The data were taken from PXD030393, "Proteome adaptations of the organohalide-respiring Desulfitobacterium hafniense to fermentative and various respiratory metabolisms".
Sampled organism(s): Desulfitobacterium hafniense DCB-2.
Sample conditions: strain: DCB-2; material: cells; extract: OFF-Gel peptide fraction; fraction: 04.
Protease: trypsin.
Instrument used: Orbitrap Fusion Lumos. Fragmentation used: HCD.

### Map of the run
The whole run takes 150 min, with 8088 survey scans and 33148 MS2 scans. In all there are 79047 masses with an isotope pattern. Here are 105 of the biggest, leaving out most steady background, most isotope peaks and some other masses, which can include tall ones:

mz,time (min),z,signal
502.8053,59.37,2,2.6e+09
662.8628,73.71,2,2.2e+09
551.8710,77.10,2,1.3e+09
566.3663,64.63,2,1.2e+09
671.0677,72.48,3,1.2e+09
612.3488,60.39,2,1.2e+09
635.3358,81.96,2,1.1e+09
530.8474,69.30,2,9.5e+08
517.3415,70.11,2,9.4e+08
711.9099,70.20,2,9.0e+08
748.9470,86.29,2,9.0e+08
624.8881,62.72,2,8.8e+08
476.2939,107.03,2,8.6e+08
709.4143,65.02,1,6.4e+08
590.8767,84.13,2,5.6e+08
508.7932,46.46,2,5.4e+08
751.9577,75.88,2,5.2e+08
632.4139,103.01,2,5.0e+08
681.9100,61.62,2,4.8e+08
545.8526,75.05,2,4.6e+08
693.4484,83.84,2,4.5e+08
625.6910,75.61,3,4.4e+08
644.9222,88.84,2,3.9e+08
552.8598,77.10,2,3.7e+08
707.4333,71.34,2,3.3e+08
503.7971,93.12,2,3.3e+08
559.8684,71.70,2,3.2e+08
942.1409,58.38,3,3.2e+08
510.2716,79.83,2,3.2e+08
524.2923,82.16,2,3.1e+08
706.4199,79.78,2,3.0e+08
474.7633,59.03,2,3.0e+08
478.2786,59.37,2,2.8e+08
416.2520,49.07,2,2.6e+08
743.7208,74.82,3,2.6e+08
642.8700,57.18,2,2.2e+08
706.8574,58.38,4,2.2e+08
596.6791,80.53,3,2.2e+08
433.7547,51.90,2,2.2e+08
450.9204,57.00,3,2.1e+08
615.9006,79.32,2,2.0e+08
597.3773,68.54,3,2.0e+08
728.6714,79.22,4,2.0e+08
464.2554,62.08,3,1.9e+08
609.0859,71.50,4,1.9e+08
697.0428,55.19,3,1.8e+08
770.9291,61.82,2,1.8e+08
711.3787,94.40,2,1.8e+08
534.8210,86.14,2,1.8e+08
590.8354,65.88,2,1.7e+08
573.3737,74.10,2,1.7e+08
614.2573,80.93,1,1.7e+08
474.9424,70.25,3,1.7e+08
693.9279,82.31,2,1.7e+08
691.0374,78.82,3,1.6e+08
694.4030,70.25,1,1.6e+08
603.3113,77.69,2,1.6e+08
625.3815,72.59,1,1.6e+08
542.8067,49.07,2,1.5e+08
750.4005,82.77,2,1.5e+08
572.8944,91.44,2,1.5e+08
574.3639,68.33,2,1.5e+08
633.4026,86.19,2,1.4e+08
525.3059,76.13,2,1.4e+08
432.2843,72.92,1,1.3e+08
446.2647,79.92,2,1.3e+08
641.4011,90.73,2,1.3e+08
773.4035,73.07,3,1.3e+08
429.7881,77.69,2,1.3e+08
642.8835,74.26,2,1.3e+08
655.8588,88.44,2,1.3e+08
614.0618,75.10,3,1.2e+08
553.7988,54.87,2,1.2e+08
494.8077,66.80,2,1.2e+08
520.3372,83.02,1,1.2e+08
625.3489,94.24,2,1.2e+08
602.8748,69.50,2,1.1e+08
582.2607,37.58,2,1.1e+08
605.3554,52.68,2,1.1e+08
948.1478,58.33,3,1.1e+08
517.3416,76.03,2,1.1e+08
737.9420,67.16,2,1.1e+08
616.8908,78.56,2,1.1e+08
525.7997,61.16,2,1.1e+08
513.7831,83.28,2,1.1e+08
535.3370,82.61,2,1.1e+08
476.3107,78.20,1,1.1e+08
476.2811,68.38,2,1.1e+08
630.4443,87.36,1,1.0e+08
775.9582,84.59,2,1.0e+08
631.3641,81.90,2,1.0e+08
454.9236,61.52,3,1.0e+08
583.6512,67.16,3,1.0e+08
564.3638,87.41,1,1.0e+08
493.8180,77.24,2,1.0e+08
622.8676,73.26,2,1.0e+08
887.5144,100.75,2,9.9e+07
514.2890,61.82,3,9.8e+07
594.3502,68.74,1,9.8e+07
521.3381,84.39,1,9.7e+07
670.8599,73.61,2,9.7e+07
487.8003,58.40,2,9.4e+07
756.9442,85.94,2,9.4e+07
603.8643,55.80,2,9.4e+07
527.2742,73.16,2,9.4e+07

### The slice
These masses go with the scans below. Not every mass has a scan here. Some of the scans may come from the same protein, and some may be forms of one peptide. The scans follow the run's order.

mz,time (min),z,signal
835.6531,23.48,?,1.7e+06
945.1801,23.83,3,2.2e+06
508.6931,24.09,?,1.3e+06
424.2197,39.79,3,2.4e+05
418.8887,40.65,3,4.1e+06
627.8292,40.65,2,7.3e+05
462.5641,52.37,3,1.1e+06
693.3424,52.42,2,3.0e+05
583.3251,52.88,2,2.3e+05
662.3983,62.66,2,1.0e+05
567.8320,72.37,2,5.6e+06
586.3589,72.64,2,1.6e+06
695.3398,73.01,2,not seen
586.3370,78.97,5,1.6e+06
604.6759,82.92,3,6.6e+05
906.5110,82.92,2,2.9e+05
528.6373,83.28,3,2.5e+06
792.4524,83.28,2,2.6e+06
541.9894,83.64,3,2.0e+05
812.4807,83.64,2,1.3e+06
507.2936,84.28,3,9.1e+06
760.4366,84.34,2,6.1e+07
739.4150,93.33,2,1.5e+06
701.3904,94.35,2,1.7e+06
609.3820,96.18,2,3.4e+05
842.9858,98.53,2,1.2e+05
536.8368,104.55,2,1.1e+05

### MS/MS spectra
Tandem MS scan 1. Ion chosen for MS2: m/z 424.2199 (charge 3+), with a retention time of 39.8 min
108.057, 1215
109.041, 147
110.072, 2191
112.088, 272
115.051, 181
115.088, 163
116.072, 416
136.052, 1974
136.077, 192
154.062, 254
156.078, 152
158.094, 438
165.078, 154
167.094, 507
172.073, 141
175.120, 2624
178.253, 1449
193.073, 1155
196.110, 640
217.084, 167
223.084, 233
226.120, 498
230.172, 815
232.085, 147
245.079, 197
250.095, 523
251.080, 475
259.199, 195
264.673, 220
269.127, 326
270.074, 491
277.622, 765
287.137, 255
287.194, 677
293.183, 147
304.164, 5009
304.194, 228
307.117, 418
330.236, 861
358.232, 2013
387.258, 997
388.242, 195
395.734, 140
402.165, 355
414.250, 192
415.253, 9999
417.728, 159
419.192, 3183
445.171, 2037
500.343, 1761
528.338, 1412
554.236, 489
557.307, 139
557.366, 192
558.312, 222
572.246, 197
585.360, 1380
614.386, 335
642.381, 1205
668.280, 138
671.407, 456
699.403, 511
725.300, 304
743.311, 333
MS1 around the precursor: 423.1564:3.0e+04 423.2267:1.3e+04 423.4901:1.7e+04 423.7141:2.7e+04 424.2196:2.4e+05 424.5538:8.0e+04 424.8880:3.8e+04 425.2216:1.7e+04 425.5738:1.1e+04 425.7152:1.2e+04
Annotated peaks: y1 +R = 175.120 | y2 +E = 304.164 | y3 +D = 419.192 | y4 +H(ox) = 572.246 | y7 +GGG = 743.311 | b1 +(tmt)-G = 287.194 | b2 +A = 358.232 | b3 +G = 415.253 | b4 +L = 528.338 | b5 +G = 585.360 | b6 +G = 642.381 | b7 +G = 699.403 | y1-NH3 = 158.094 | y2-NH3 = 287.137 | y3-NH3 = 402.165 | y4-H2O = 554.236 | y4-H2O++ = 277.622 | y6-H2O = 668.280 | y7-H2O = 725.300 | b8-H2O++ = 417.728 | a1 = 259.199 | a2 = 330.236 | a3 = 387.258 | a4 = 500.343 | a5 = 557.366 | a6 = 614.386 | a7 = 671.407 | internal-GG = 115.051 | internal-GGG = 172.073 | internal-DE-CO = 217.084 | internal-DE = 245.079 | imm(H) = 110.072 | imm(R-NH3) = 112.088 | tag ion = 230.172
Leading candidate: (tmt)-GAGLGGGH(ox)DER
ID confidence: 0.90
Alternative assignments: none close

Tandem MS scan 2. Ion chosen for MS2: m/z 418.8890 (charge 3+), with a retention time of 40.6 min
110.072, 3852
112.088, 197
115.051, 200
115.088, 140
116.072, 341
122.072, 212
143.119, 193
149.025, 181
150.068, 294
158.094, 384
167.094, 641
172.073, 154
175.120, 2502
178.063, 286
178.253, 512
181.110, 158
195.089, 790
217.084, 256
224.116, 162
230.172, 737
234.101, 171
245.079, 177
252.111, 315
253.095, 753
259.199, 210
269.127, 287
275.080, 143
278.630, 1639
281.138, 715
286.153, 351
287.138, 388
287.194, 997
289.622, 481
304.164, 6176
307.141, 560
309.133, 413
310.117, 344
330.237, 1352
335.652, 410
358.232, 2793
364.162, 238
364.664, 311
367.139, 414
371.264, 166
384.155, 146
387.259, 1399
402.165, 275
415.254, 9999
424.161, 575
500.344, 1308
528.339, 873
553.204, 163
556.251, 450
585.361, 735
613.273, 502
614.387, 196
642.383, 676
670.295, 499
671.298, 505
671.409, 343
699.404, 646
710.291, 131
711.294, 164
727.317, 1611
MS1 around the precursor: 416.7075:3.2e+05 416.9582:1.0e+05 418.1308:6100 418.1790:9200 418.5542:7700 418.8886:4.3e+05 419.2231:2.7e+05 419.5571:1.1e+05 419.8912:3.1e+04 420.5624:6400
Relative to scan 1, the neutral mass is about 15.99 Da lighter. The peaks in common include that scan's b2, b3, b4, b5, b6, b7, y1 and y2. Shifted by that mass: that scan's y4 to 556.251, y7 to 727.317.
Annotated peaks: y1 +R = 175.120 | y2 +E = 304.164 | y4 +HD = 556.251 | y4++ = 278.630 | y5 +G = 613.273 | y5++ = 307.141 | y6 +G = 670.295 | y6++ = 335.652 | y7 +G = 727.317 | y7++ = 364.162 | b1 +(tmt)-G = 287.194 | b2 +A = 358.232 | b3 +G = 415.254 | b4 +L = 528.339 | b5 +G = 585.361 | b6 +G = 642.383 | b7 +G = 699.404 | y1-NH3 = 158.094 | y2-H2O = 286.153 | y2-NH3 = 287.138 | y3-NH3 = 402.165 | y7-NH3 = 710.291 | a1 = 259.199 | a2 = 330.237 | a3 = 387.259 | a4 = 500.344 | a6 = 614.387 | a7 = 671.409 | internal-GG = 115.051 | internal-GH-CO = 167.094 | internal-GGG = 172.073 | internal-GH = 195.089 | internal-DE-CO = 217.084 | internal-DE = 245.079 | internal-GGH = 252.111 | internal-HD = 253.095 | internal-GGGH = 309.133 | internal-GHD = 310.117 | internal-GGHD = 367.139 | imm(H) = 110.072 | imm(R-NH3) = 112.088 | tag ion = 230.172
Leading candidate: (tmt)-GAGLGGGHDER
ID confidence: 0.99
Alternative assignments: none close

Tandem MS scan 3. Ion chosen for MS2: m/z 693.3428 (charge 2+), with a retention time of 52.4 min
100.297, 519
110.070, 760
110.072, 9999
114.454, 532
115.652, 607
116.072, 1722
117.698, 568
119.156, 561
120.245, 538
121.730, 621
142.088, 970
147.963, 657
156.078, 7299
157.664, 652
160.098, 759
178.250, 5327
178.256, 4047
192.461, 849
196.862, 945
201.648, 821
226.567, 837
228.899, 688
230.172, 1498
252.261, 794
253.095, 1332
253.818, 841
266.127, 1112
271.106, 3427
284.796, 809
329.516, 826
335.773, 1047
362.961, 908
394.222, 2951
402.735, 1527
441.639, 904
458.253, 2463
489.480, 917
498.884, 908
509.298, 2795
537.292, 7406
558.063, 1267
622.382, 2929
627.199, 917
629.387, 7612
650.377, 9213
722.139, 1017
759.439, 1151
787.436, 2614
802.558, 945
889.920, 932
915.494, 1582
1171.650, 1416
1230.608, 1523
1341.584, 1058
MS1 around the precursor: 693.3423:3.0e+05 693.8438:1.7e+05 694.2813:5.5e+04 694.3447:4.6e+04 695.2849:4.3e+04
Annotated peaks: y1 +H = 156.078 | y2 +D = 271.106 | b3 +(tmt)-SGY = 537.292 | b4 +L = 650.377 | b5 +H = 787.436 | b5++ = 394.222 | b6 +Q = 915.494 | b6++ = 458.253 | b9 +AED = 1230.608 | y2-H2O = 253.095 | a3 = 509.298 | a4 = 622.382 | a5 = 759.439 | internal-HQ = 266.127 | imm(H) = 110.072 | tag ion = 230.172
Leading candidate: (tmt)-SGYLHQAEDH
ID confidence: 0.99
Alternative assignments: none close

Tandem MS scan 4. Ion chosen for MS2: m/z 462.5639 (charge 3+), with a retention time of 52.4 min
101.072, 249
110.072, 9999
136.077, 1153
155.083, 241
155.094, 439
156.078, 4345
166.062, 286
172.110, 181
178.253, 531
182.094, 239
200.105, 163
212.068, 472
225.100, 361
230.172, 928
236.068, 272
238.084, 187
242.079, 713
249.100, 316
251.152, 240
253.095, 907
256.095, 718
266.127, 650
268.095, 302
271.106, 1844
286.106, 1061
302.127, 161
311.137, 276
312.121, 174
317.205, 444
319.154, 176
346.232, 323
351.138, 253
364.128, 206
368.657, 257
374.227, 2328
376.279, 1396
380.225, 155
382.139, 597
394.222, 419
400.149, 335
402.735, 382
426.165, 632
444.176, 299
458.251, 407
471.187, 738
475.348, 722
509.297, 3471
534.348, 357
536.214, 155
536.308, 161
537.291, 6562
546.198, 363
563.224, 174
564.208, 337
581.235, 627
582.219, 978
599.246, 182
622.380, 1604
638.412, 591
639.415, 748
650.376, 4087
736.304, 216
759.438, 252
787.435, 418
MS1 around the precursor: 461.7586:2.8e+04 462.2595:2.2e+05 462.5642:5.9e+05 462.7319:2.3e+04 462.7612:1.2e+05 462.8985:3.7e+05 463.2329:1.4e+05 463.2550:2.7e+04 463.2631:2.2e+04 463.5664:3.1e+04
Same neutral mass as scan 3, in a different charge state and at about the same time. The peaks in common include that scan's b3, b4, b5, b5++, b6++, y1 and y2.
Annotated peaks: y1 +H = 156.078 | y2 +D = 271.106 | y3 +E = 400.149 | y4 +A = 471.187 | y5 +Q = 599.246 | y6 +H = 736.304 | y6++ = 368.657 | b1 +(tmt)-S = 317.205 | b2 +G = 374.227 | b3 +Y = 537.291 | b4 +L = 650.376 | b5 +H = 787.435 | b5++ = 394.222 | b6++ +Q = 458.251 | y2-H2O = 253.095 | y3-H2O = 382.139 | y5-H2O = 581.235 | y5-NH3 = 582.219 | a2 = 346.232 | a3 = 509.297 | a4 = 622.380 | a5 = 759.438 | internal-QA-CO = 172.110 | internal-QA = 200.105 | internal-LH = 251.152 | internal-HQ = 266.127 | internal-QAED = 444.176 | imm(Q) = 101.072 | imm(H) = 110.072 | imm(Y) = 136.077 | tag ion = 230.172
Leading candidate: (tmt)-SGYLHQAEDH
ID confidence: 0.99
Alternative assignments: none close

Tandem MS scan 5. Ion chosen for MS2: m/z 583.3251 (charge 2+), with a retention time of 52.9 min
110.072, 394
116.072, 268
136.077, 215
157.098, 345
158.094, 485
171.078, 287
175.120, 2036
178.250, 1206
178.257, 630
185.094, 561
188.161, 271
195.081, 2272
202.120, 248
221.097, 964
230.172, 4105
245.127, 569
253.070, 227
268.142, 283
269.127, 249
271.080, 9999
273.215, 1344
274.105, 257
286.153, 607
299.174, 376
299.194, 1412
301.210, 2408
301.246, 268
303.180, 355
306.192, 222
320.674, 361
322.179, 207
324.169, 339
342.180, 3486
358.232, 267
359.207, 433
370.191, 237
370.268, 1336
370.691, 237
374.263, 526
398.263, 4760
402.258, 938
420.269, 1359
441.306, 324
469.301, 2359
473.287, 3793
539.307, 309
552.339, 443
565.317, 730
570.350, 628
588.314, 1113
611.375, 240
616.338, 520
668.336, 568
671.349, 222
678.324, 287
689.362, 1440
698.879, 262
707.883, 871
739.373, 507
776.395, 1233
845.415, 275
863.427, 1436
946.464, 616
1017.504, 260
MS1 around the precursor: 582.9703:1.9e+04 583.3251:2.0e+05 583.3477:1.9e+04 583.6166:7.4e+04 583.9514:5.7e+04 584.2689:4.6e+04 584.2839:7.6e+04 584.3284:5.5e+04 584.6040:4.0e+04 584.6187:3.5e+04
Annotated peaks: none made
Leading candidate: no peptide assigned

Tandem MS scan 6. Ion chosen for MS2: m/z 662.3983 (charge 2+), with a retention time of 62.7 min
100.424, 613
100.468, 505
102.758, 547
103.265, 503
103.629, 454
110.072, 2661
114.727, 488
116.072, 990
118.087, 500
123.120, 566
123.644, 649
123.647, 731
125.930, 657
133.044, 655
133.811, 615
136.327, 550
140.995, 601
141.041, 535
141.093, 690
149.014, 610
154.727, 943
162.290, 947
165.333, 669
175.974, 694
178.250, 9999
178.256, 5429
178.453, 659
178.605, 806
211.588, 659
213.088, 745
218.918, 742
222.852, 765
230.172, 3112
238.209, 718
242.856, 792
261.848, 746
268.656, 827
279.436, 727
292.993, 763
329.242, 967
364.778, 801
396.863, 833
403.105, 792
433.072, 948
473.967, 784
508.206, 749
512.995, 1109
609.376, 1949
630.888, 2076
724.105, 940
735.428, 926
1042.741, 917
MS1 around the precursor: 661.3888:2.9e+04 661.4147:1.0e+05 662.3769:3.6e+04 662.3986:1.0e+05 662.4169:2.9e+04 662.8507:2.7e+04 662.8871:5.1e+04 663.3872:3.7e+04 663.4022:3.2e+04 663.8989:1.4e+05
Annotated peaks: none made
Leading candidate: unassigned

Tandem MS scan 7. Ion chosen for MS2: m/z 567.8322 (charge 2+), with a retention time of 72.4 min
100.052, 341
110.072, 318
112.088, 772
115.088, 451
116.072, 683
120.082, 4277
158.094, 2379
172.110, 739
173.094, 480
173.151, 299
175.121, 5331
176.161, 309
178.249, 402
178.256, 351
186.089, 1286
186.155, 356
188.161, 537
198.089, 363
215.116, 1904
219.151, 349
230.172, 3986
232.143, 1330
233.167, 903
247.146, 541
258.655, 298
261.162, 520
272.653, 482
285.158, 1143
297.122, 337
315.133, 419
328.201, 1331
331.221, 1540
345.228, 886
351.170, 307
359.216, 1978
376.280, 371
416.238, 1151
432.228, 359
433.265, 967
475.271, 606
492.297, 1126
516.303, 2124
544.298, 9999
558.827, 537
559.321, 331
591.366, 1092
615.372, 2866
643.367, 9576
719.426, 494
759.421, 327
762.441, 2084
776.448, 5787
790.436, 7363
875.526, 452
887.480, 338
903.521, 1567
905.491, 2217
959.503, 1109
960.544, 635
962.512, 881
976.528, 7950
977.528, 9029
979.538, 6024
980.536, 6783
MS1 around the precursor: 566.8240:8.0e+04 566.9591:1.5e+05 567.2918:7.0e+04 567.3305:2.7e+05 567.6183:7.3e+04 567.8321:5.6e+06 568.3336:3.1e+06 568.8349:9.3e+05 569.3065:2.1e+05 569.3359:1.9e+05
Annotated peaks: y1 +R = 175.121 | y2 +G = 232.143 | y3 +L = 345.228 | y4 +F = 492.297 | y5 +V = 591.366 | y6 +Q = 719.426 | y7 +G = 776.448 | b1 +(tmt)-E = 359.216 | b2 +G = 416.238 | b3 +Q = 544.298 | b4 +V = 643.367 | b5 +F = 790.436 | b6 +L = 903.521 | b7 +G = 960.544 | y1-NH3 = 158.094 | y2-NH3 = 215.116 | y3-NH3 = 328.201 | y4-NH3 = 475.271 | y7-NH3 = 759.421 | a1 = 331.221 | a3 = 516.303 | a4 = 615.372 | a5 = 762.441 | a6 = 875.526 | parent-H2O++ = 558.827 | parent-NH3++ = 559.321 | internal-GQ = 186.089 | internal-VF-CO = 219.151 | internal-FL-CO = 233.167 | internal-VF = 247.146 | internal-FL = 261.162 | internal-GQV = 285.158 | internal-GQVF = 432.228 | imm(R-NH3) = 112.088 | imm(F) = 120.082 | tag ion = 230.172
Leading candidate: (tmt)-EGQVFLGR
ID confidence: 0.99
Alternative assignments: none close

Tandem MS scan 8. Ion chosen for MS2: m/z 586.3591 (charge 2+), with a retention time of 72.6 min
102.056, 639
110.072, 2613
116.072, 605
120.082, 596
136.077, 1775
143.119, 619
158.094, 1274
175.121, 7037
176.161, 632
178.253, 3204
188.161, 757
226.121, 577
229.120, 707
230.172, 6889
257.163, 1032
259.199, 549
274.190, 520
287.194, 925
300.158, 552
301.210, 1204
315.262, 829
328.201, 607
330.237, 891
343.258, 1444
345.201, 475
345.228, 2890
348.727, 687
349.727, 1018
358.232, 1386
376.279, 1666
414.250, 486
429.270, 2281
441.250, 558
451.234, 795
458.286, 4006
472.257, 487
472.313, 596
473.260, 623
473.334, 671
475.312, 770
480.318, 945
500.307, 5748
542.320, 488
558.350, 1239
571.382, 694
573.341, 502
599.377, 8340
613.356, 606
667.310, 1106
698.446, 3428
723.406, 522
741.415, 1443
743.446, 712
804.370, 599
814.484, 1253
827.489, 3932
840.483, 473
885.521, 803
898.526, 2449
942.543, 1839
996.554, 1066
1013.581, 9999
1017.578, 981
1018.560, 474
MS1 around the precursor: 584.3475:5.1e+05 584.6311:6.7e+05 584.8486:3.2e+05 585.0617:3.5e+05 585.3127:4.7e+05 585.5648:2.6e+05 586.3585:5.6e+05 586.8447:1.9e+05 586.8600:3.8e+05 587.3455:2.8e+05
Annotated peaks: y1 +R = 175.121 | y2 +V = 274.190 | y3 +A = 345.228 | y5 +VE = 573.341 | y7 +AV = 743.446 | y8 +A = 814.484 | y9 +A = 885.521 | b1 +(tmt)-G = 287.194 | b2 +A = 358.232 | b3 +A = 429.270 | b4 +A = 500.307 | b5 +V = 599.377 | b6 +V = 698.446 | b7 +E = 827.489 | b8 +A = 898.526 | y1-NH3 = 158.094 | y2-NH3 = 257.163 | y3-NH3 = 328.201 | a1 = 259.199 | a2 = 330.237 | a4 = 472.313 | a5 = 571.382 | internal-VE = 229.120 | internal-VEA = 300.158 | imm(E) = 102.056 | tag ion = 230.172
Leading candidate: (tmt)-GAAAVVEAVR
ID confidence: 0.99
Alternative assignments: none close

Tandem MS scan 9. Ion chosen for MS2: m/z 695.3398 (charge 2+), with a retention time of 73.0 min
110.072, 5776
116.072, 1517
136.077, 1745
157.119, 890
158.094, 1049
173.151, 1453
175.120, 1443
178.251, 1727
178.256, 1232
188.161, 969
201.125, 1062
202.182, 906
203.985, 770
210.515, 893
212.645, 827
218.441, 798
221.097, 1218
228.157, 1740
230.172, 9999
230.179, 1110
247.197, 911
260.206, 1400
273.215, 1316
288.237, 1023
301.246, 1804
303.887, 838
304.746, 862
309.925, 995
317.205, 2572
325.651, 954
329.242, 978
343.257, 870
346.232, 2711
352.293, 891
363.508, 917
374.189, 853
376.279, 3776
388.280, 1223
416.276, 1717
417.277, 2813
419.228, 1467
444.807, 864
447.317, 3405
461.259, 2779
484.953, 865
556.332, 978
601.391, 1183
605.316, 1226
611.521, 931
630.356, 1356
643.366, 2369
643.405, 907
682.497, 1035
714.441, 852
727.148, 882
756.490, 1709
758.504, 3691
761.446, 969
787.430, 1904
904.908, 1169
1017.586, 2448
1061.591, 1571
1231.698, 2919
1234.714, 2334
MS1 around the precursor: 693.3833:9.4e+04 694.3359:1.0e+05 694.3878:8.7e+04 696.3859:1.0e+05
Annotated peaks: none made
Leading candidate: none found

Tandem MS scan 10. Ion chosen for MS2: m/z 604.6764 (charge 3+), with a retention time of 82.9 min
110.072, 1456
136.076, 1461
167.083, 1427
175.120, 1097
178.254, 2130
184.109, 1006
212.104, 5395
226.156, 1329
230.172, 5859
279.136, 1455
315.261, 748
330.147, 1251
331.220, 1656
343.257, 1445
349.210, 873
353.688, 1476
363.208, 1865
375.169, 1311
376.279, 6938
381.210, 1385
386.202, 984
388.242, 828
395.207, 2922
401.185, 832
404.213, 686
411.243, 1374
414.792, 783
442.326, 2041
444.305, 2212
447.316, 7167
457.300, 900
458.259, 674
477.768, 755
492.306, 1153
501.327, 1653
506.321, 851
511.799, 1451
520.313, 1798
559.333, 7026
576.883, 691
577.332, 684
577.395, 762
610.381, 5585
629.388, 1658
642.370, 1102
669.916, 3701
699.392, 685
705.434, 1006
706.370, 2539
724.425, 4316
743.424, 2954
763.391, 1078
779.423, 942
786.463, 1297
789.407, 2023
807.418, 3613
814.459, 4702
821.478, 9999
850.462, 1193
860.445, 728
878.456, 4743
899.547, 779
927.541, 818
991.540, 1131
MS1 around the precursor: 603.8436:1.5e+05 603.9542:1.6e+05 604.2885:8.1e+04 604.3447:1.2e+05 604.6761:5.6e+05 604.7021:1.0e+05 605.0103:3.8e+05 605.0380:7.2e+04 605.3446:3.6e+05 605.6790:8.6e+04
Annotated peaks: y1 +K(tmt) = 376.279 | y2 +A = 447.316 | y3 +Y = 610.381 | y4 +N = 724.425 | y5 +P = 821.478 | y5++ = 411.243 | b1 +(tmt)-T = 331.220 | b2 +I = 444.305 | b3 +D = 559.333 | b4 +M(ox) = 706.370 | b5 +T = 807.418 | b6 +A = 878.456 | b7 +I = 991.540 | b4-CH4SO = 642.370 | b5-CH4SO = 743.424 | b5-H2O = 789.407 | b6-CH4SO = 814.459 | b6-H2O = 860.445 | b7-CH4SO = 927.541 | a5 = 779.423 | a6 = 850.462 | internal-PN-CO = 184.109 | internal-PN = 212.104 | internal-PNY = 375.169 | imm(Y) = 136.076 | tag ion = 230.172
Leading candidate: (tmt)-TIDM(ox)TAIPNYAK(tmt)
ID confidence: 0.99
Alternative assignments: none close

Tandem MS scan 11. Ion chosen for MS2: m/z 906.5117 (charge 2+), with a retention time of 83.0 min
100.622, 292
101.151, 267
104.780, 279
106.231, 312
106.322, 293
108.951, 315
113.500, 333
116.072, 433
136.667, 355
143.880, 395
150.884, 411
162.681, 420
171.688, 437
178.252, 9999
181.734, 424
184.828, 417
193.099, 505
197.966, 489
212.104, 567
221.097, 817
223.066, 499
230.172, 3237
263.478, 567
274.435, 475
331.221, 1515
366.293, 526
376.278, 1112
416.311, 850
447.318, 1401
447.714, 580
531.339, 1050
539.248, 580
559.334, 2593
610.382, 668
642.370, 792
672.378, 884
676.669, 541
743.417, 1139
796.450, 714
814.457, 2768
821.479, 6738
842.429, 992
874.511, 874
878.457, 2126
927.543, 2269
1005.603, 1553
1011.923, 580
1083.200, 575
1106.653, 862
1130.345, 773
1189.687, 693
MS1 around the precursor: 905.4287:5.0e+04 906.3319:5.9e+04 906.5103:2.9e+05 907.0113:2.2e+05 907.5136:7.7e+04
The same neutral mass as scan 10, at another charge and at about the same time. Recurring here: that scan's b1, b3, b6, y1, y2, y3 and y5.
Annotated peaks: y1 +K(tmt) = 376.278 | y2 +A = 447.318 | y3 +Y = 610.382 | y5 +PN = 821.479 | y7 +AI = 1005.603 | y8 +T = 1106.653 | b1 +(tmt)-T = 331.221 | b3 +ID = 559.334 | b6 +M(ox)TA = 878.457 | y9-CH4SO = 1189.687 | b4-CH4SO = 642.370 | b5-CH4SO = 743.417 | b6-CH4SO = 814.457 | b7-CH4SO = 927.543 | a2 = 416.311 | a3 = 531.339 | parent-CH4SO++ = 874.511 | tag ion = 230.172
Leading candidate: (tmt)-TIDM(ox)TAIPNYAK(tmt)
ID confidence: 0.99
Alternative assignments: none close

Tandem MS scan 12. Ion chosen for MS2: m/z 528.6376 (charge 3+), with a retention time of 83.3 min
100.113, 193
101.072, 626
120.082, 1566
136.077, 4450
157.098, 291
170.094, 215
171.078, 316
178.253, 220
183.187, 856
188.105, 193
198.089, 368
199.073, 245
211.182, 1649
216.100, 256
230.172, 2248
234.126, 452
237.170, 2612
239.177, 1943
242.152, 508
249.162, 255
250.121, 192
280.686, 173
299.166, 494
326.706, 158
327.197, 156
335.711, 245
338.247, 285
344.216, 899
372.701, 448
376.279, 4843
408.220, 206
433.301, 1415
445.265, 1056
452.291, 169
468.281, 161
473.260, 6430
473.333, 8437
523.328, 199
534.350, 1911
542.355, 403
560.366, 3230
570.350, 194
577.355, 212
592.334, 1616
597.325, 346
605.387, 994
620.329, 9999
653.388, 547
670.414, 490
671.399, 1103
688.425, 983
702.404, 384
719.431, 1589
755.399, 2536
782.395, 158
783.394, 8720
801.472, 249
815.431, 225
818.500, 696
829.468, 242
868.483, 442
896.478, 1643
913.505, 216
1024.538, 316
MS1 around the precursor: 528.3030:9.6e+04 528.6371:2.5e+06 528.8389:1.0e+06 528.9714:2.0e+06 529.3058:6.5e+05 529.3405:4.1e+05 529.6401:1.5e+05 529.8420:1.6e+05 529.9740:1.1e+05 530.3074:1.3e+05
Annotated peaks: y1 +K(tmt) = 376.279 | y2 +P = 473.333 | y2++ = 237.170 | y3 +S = 560.366 | y3++ = 280.686 | y4 +Q = 688.425 | b1 +(tmt)-N = 344.216 | b2 +E = 473.260 | b3 +F = 620.329 | b4 +Y = 783.394 | b5 +L = 896.478 | b6 +Q = 1024.538 | y3-H2O = 542.355 | y4-H2O = 670.414 | y4-NH3 = 671.399 | y4-H2O++ = 335.711 | a2 = 445.265 | a3 = 592.334 | a4 = 755.399 | a5 = 868.483 | internal-QS-CO = 188.105 | internal-QS-H2O = 198.089 | internal-QS = 216.100 | internal-LQ = 242.152 | imm(Q) = 101.072 | imm(F) = 120.082 | imm(Y) = 136.077 | tag ion = 230.172
Leading candidate: (tmt)-NEFYLQSPK(tmt)
ID confidence: 0.99
Alternative assignments: none close

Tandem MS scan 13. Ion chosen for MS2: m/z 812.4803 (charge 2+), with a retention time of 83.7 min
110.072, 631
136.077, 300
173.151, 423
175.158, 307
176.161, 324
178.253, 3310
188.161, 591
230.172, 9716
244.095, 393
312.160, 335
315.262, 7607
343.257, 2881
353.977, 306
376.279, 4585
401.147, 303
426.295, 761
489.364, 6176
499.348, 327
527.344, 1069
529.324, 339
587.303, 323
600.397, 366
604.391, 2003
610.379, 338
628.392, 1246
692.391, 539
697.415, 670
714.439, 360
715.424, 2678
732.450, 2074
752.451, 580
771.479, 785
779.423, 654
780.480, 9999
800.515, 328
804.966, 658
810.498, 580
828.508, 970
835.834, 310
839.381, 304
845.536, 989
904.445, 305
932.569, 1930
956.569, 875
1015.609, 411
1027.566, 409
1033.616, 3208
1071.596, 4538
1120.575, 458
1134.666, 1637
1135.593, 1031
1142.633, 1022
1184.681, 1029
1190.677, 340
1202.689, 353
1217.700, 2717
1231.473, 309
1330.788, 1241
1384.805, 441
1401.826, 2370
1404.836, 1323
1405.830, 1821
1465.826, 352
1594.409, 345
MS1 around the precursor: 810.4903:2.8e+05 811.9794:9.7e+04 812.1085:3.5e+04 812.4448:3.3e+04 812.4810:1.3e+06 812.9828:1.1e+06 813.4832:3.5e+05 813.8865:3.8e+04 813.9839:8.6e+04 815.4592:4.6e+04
Annotated peaks: y1 +K(tmt) = 376.279 | y2 +I = 489.364 | y3 +D = 604.391 | y4 +Q = 732.450 | y5 +I = 845.536 | y6 +S = 932.569 | y7 +T = 1033.616 | y8 +T = 1134.666 | b1 +(tmt)-I = 343.257 | b4 +M(ox)TT = 692.391 | b5 +S = 779.423 | b8 +IQD = 1135.593 | y4-H2O = 714.439 | y4-NH3 = 715.424 | y5-NH3 = 828.508 | y7-H2O = 1015.609 | y9-CH4SO = 1217.700 | b2-CH4SO = 426.295 | b3-CH4SO = 527.344 | b4-CH4SO = 628.392 | b7-CH4SO = 956.569 | b8-CH4SO = 1071.596 | b9-CH4SO = 1184.681 | a1 = 315.262 | parent-CH4SO++ = 780.480 | internal-QD = 244.095 | tag ion = 230.172
Leading candidate: (tmt)-IM(ox)TTSIQDIK(tmt)
ID confidence: 0.99
Alternative assignments: none close

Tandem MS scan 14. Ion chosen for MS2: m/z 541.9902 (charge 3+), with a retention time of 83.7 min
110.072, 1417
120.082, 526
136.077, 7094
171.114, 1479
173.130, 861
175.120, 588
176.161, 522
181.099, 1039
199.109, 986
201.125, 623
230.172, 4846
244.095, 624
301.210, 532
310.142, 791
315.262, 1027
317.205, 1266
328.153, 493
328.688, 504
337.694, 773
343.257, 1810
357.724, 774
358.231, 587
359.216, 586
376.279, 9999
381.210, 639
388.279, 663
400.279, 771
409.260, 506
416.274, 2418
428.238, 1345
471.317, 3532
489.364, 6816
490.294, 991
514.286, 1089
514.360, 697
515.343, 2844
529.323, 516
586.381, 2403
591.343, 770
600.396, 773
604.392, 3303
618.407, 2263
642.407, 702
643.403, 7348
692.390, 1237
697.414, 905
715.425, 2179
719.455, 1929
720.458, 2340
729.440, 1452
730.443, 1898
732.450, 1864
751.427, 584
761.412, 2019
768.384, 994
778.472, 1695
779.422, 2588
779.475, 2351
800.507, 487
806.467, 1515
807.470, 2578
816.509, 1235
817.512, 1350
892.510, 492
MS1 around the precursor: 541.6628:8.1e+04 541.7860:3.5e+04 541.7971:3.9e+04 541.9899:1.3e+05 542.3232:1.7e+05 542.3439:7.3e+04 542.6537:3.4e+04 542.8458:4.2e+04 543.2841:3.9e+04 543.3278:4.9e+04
The same neutral mass as scan 13, at another charge and at about the same time. Recurring here: scan 13's b1, b4, b5, y1, y2, y3 and y4.
Annotated peaks: y1 +K(tmt) = 376.279 | y2 +I = 489.364 | y3 +D = 604.392 | y4 +Q = 732.450 | b1 +(tmt)-I = 343.257 | b2 +M(ox) = 490.294 | b3 +T = 591.343 | b4 +T = 692.390 | b5 +S = 779.422 | b6 +I = 892.510 | y3-H2O = 586.381 | y4-NH3 = 715.425 | y4-H2O++ = 357.724 | b5-H2O = 761.412 | a1 = 315.262 | a5 = 751.427 | tag ion = 230.172
Leading candidate: (tmt)-IM(ox)TTSIQDIK(tmt)
ID confidence: 0.99
Alternative assignments: none close

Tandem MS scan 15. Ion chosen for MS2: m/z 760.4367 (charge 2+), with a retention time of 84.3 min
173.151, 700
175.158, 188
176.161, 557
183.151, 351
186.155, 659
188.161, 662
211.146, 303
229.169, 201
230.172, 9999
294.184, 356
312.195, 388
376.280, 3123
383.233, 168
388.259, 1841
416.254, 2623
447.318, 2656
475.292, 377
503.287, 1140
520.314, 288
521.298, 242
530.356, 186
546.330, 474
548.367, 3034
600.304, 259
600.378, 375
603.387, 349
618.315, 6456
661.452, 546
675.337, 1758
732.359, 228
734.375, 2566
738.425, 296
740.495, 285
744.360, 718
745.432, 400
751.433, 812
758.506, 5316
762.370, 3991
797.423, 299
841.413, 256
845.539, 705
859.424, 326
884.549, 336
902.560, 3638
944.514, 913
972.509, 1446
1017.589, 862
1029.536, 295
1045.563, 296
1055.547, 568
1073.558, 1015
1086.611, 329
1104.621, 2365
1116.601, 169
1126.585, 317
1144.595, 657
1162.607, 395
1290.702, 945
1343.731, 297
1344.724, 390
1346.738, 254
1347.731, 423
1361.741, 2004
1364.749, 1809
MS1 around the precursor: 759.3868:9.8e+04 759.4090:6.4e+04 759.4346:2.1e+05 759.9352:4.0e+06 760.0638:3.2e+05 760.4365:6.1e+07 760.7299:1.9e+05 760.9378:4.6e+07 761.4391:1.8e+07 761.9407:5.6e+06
Annotated peaks: y1 +K(tmt) = 376.280 | y2 +A = 447.318 | y3 +T = 548.367 | y4 +L = 661.452 | y5 +P = 758.506 | y6 +S = 845.539 | y7 +G = 902.560 | y8 +D = 1017.589 | y9 +S = 1104.621 | b1 +(tmt)-W = 416.254 | b2 +S = 503.287 | b3 +D = 618.315 | b4 +G = 675.337 | b5 +S = 762.370 | b6 +P = 859.424 | b7 +L = 972.509 | b8 +T = 1073.558 | b9 +A = 1144.595 | y3-H2O = 530.356 | y5-H2O = 740.495 | y7-H2O = 884.549 | y9-H2O = 1086.611 | b3-H2O = 600.304 | b5-H2O = 744.360 | b6-H2O = 841.413 | b8-H2O = 1055.547 | b9-H2O = 1126.585 | a1 = 388.259 | a2 = 475.292 | a5 = 734.375 | a7 = 944.514 | a8 = 1045.563 | a9 = 1116.601 | parent-H2O++ = 751.433 | internal-PL-CO = 183.151 | internal-PL = 211.146 | internal-PLT-H2O = 294.184 | internal-PLT = 312.195 | internal-PLTA = 383.233 | tag ion = 230.172
Leading candidate: (tmt)-WSDGSPLTAK(tmt)
ID confidence: 0.99
Alternative assignments: none close

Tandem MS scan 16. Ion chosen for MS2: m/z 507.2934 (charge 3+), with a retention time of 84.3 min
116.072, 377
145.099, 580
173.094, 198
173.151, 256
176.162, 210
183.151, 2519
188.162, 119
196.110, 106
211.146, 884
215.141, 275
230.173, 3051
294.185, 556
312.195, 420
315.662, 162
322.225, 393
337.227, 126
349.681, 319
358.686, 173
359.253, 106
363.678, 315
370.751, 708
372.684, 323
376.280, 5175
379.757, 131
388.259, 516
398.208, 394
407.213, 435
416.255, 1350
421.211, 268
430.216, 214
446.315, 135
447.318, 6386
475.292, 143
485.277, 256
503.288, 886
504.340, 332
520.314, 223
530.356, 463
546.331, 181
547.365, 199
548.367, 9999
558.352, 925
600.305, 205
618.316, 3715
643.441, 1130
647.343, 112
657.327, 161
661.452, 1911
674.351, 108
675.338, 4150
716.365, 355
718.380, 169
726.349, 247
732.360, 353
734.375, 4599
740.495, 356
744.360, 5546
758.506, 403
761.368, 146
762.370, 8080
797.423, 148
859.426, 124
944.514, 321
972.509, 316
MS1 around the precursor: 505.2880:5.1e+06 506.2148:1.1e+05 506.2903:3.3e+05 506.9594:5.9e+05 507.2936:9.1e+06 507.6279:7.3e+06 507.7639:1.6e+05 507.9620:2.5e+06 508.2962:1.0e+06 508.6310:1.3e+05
Same neutral mass as scan 15, at another charge and at about the same time. The peaks in common include that scan's b5, b6, b7, y1, y2, y3, y4 and y5.
Annotated peaks: y1 +K(tmt) = 376.280 | y2 +A = 447.318 | y3 +T = 548.367 | y4 +L = 661.452 | y5 +P = 758.506 | y5++ = 379.757 | b1 +(tmt)-W = 416.255 | b2 +S = 503.288 | b3 +D = 618.316 | b4 +G = 675.338 | b5 +S = 762.370 | b6 +P = 859.426 | b7 +L = 972.509 | y1-NH3 = 359.253 | y3-H2O = 530.356 | y4-H2O = 643.441 | y4-H2O++ = 322.225 | y5-H2O = 740.495 | y5-H2O++ = 370.751 | b2-H2O = 485.277 | b3-H2O = 600.305 | b4-H2O = 657.327 | b5-H2O = 744.360 | a1 = 388.259 | a2 = 475.292 | a4 = 647.343 | a5 = 734.375 | a7 = 944.514 | internal-TA-CO = 145.099 | internal-TA = 173.094 | internal-PL-CO = 183.151 | internal-PL = 211.146 | internal-LT = 215.141 | internal-PLT-H2O = 294.185 | internal-PLT = 312.195 | tag ion = 230.173
Leading candidate: (tmt)-WSDGSPLTAK(tmt)
ID confidence: 0.99
Alternative assignments: none close

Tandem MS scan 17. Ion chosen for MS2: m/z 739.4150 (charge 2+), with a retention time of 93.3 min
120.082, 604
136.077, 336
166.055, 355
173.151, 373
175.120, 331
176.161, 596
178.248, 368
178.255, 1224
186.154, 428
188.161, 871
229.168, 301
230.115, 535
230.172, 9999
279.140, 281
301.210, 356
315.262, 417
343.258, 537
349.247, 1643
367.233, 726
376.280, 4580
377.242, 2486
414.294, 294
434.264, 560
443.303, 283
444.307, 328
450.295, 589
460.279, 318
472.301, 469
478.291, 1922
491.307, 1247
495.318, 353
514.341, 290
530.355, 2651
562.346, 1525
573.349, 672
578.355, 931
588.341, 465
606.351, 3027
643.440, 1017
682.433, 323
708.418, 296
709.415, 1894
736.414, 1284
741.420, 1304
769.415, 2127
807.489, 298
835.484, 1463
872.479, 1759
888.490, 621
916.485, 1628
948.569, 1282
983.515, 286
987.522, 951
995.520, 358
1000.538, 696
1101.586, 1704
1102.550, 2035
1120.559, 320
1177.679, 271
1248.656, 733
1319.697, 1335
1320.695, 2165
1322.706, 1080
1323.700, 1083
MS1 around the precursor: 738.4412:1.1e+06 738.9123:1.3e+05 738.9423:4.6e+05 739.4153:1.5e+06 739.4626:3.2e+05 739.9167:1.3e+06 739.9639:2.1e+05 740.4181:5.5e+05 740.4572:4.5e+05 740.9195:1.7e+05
Annotated peaks: y1 +K(tmt) = 376.280 | y2 +D = 491.307 | y3 +A = 562.346 | y4 +F = 709.415 | y5 +Y = 872.479 | y6 +Q = 1000.538 | y7 +T = 1101.586 | b1 +(tmt)-F = 377.242 | b2 +T = 478.291 | b3 +Q = 606.351 | b4 +Y = 769.415 | b5 +F = 916.485 | b6 +A = 987.522 | b7 +D = 1102.550 | y6-NH3 = 983.515 | b2-H2O = 460.279 | b3-H2O = 588.341 | a1 = 349.247 | a2 = 450.295 | a3 = 578.355 | a4 = 741.420 | a5 = 888.490 | internal-TQ = 230.115 | imm(F) = 120.082 | imm(Y) = 136.077 | tag ion = 230.172
Leading candidate: (tmt)-FTQYFADK(tmt)
ID confidence: 0.99
Alternative assignments: none close

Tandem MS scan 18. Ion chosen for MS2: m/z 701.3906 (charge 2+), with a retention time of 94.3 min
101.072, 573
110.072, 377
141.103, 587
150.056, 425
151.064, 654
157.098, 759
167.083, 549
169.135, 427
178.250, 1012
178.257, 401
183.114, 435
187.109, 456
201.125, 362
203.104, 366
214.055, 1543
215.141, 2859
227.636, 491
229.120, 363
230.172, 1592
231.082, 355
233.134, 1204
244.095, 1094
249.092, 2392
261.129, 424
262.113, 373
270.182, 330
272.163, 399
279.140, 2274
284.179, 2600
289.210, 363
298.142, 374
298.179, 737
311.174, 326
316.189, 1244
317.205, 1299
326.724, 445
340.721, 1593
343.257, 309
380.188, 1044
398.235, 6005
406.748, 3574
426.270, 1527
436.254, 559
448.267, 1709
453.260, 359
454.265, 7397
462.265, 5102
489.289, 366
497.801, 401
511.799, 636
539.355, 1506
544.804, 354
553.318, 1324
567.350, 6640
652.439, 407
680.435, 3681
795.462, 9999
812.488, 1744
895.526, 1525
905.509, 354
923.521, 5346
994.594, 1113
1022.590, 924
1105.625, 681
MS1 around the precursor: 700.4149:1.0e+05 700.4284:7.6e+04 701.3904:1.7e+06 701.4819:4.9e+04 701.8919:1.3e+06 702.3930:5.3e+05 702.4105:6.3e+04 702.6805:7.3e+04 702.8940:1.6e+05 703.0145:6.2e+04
Annotated peaks: y2 +M(ox)L = 279.140 | y3 +T = 380.188 | b1 +(tmt)-S = 317.205 | b2 +H = 454.265 | b3 +L = 567.350 | b4 +L = 680.435 | b5 +D = 795.462 | b5++ = 398.235 | b6 +Q = 923.521 | b6++ = 462.265 | b7 +V = 1022.590 | b7++ = 511.799 | y2-CH4SO = 215.141 | y2-H2O = 261.129 | y3-CH4SO = 316.189 | b2-H2O = 436.254 | b6-H2O = 905.509 | b6-H2O++ = 453.260 | b8-H2O = 1105.625 | b8-H2O++ = 553.318 | a1 = 289.210 | a2 = 426.270 | a3 = 539.355 | a4 = 652.439 | a6 = 895.526 | a7 = 994.594 | internal-VT-H2O = 183.114 | internal-VT = 201.125 | internal-LD = 229.120 | internal-TM(ox)-H2O = 231.082 | internal-DQ = 244.095 | internal-TM(ox) = 249.092 | imm(Q) = 101.072 | imm(H) = 110.072 | tag ion = 230.172
Leading candidate: (tmt)-SHLLDQVTM(ox)L
ID confidence: 0.99
Alternative assignments: none close

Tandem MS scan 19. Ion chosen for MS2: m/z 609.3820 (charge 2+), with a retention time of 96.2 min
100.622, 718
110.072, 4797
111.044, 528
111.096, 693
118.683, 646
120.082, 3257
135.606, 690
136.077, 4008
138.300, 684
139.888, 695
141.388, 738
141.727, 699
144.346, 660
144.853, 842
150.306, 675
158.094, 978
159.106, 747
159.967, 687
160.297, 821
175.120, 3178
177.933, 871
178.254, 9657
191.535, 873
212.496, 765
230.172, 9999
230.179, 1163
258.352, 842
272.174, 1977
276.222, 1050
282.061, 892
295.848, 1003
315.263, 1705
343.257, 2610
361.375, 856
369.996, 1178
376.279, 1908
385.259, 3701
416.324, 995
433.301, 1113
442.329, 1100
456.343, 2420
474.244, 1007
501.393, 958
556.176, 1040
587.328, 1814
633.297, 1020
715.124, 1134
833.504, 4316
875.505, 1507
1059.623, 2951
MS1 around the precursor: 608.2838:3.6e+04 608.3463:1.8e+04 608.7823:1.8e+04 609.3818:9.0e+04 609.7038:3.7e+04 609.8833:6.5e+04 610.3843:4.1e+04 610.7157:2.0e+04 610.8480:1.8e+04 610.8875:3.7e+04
Annotated peaks: y1 +R = 175.120 | y2 +P = 272.174 | y3 +L = 385.259 | y7 = 875.505 | b1 +(tmt)-I = 343.257 | b2 +I = 456.343 | b5 +VYD = 833.504 | y1-NH3 = 158.094 | a1 = 315.263 | imm(Y) = 136.077 | tag ion = 230.172
Leading candidate: (tmt)-IIVYDLPR
ID confidence: 0.65
Alternative assignments: none close

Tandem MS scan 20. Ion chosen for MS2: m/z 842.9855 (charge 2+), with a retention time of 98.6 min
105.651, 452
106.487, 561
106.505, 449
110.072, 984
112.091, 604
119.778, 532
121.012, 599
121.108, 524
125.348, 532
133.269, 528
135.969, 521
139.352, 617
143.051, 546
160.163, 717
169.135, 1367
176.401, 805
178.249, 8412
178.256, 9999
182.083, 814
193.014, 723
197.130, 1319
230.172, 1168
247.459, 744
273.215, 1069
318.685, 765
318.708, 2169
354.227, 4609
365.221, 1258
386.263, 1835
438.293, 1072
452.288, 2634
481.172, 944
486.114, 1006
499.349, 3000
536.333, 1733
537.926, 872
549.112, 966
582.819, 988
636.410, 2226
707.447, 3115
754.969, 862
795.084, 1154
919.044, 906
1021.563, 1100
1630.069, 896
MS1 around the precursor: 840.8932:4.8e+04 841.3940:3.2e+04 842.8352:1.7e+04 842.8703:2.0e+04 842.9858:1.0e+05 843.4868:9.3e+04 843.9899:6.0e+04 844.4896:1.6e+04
Annotated peaks: y1 +Y = 182.083 | b2 +(tmt)-GV = 386.263 | b3 +I = 499.349 | b4 +H = 636.410 | b5 +A = 707.447 | b7++ +PV = 452.288 | b9-H2O++ = 536.333 | imm(H) = 110.072 | tag ion = 230.172
Leading candidate: (tmt)-GVIHAPVVSVVTDY
ID confidence: 0.90
Alternative assignments: none close

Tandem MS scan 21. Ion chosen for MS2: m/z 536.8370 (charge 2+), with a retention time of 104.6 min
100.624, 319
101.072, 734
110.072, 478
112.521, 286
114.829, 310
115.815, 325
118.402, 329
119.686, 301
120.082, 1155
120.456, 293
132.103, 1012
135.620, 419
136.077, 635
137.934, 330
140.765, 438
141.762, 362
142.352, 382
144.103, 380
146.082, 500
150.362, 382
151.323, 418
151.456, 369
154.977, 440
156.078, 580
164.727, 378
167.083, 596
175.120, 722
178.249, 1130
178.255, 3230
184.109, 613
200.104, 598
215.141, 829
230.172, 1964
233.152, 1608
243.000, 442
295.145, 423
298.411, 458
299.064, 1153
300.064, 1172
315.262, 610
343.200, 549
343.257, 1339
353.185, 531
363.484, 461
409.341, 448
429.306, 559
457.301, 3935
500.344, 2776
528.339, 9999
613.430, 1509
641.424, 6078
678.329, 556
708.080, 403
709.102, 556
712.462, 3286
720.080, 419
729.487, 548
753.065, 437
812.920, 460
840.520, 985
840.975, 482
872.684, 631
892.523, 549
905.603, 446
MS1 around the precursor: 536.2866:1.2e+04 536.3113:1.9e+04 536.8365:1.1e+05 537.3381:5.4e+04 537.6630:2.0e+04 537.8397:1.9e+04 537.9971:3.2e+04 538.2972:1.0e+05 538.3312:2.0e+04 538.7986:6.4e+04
Annotated peaks: y1 +L = 132.103 | y2 +T = 233.152 | b1 +(tmt)-L = 343.257 | b2 +N = 457.301 | b3 +A = 528.339 | b4 +I = 641.424 | b5 +A = 712.462 | b6 +Q = 840.520 | y2-H2O = 215.141 | y3-H2O = 343.200 | a1 = 315.262 | a2 = 429.306 | a3 = 500.344 | a4 = 613.430 | internal-AQ = 200.104 | imm(Q) = 101.072 | tag ion = 230.172
Leading candidate: (tmt)-LNAIAQTL
ID confidence: 0.99
Alternative assignments: none close

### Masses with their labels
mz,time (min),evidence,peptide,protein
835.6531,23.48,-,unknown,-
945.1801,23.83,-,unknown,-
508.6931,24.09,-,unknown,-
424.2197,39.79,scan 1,(tmt)-GAGLGGGH(ox)DER,ftsH
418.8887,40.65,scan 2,(tmt)-GAGLGGGHDER,ftsH
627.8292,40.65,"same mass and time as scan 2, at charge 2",(tmt)-GAGLGGGHDER,ftsH
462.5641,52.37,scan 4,(tmt)-SGYLHQAEDH,Extracellular solute-binding protein family 5 (B8FZX8)
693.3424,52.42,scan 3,(tmt)-SGYLHQAEDH,Extracellular solute-binding protein family 5 (B8FZX8)
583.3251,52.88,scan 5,unknown,-
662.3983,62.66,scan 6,unknown,-
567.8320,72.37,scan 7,(tmt)-EGQVFLGR,ftsH
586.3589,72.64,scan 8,(tmt)-GAAAVVEAVR,60 kDa chaperonin (B8FVZ7)
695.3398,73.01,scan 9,unknown,-
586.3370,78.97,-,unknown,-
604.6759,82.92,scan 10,(tmt)-TIDM(ox)TAIPNYAK(tmt),Extracellular solute-binding protein family 1 (B8FVA1)
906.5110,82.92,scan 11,(tmt)-TIDM(ox)TAIPNYAK(tmt),Extracellular solute-binding protein family 1 (B8FVA1)
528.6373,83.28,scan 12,(tmt)-NEFYLQSPK(tmt),Extracellular solute-binding protein family 5 (B8FZX8)
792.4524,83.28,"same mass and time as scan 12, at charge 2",(tmt)-NEFYLQSPK(tmt),Extracellular solute-binding protein family 5 (B8FZX8)
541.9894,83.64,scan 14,(tmt)-IM(ox)TTSIQDIK(tmt),Methyl-accepting chemotaxis sensory transducer (B8FT34)
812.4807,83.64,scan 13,(tmt)-IM(ox)TTSIQDIK(tmt),Methyl-accepting chemotaxis sensory transducer (B8FT34)
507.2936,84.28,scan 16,(tmt)-WSDGSPLTAK(tmt),Extracellular solute-binding protein family 5 (B8FZX8)
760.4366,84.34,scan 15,(tmt)-WSDGSPLTAK(tmt),Extracellular solute-binding protein family 5 (B8FZX8)
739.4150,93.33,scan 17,(tmt)-FTQYFADK(tmt),Rhamnan synthesis F (B8FVR3)
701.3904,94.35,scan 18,(tmt)-SHLLDQVTM(ox)L,ftsH
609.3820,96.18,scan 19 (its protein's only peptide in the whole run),(tmt)-IIVYDLPR (uncertain),"Transcriptional regulator, Crp/Fnr family (B8FVY7), if the peptide is right (rests on one peptide)"
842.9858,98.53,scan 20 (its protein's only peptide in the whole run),(tmt)-GVIHAPVVSVVTDY,Monogalactosyldiacylglycerol synthase (B8FVI2) (rests on one peptide)
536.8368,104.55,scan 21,(tmt)-LNAIAQTL,ftsH

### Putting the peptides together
- Scans 1, 2, 7, 18 and 21: 4 peptides of ATP-dependent zinc metalloprotease FtsH (ftsH, B8FZD0). These scans cover residues 266-276, 465-474, 525-532 and 574-581 of its 657 residues.
- Scans 3, 4, 12, 15 and 16: 3 peptides of Extracellular solute-binding protein family 5 (Dhaf_3016, B8FZX8). These scans cover residues 108-117, 493-502 and 516-524 of its 545 residues.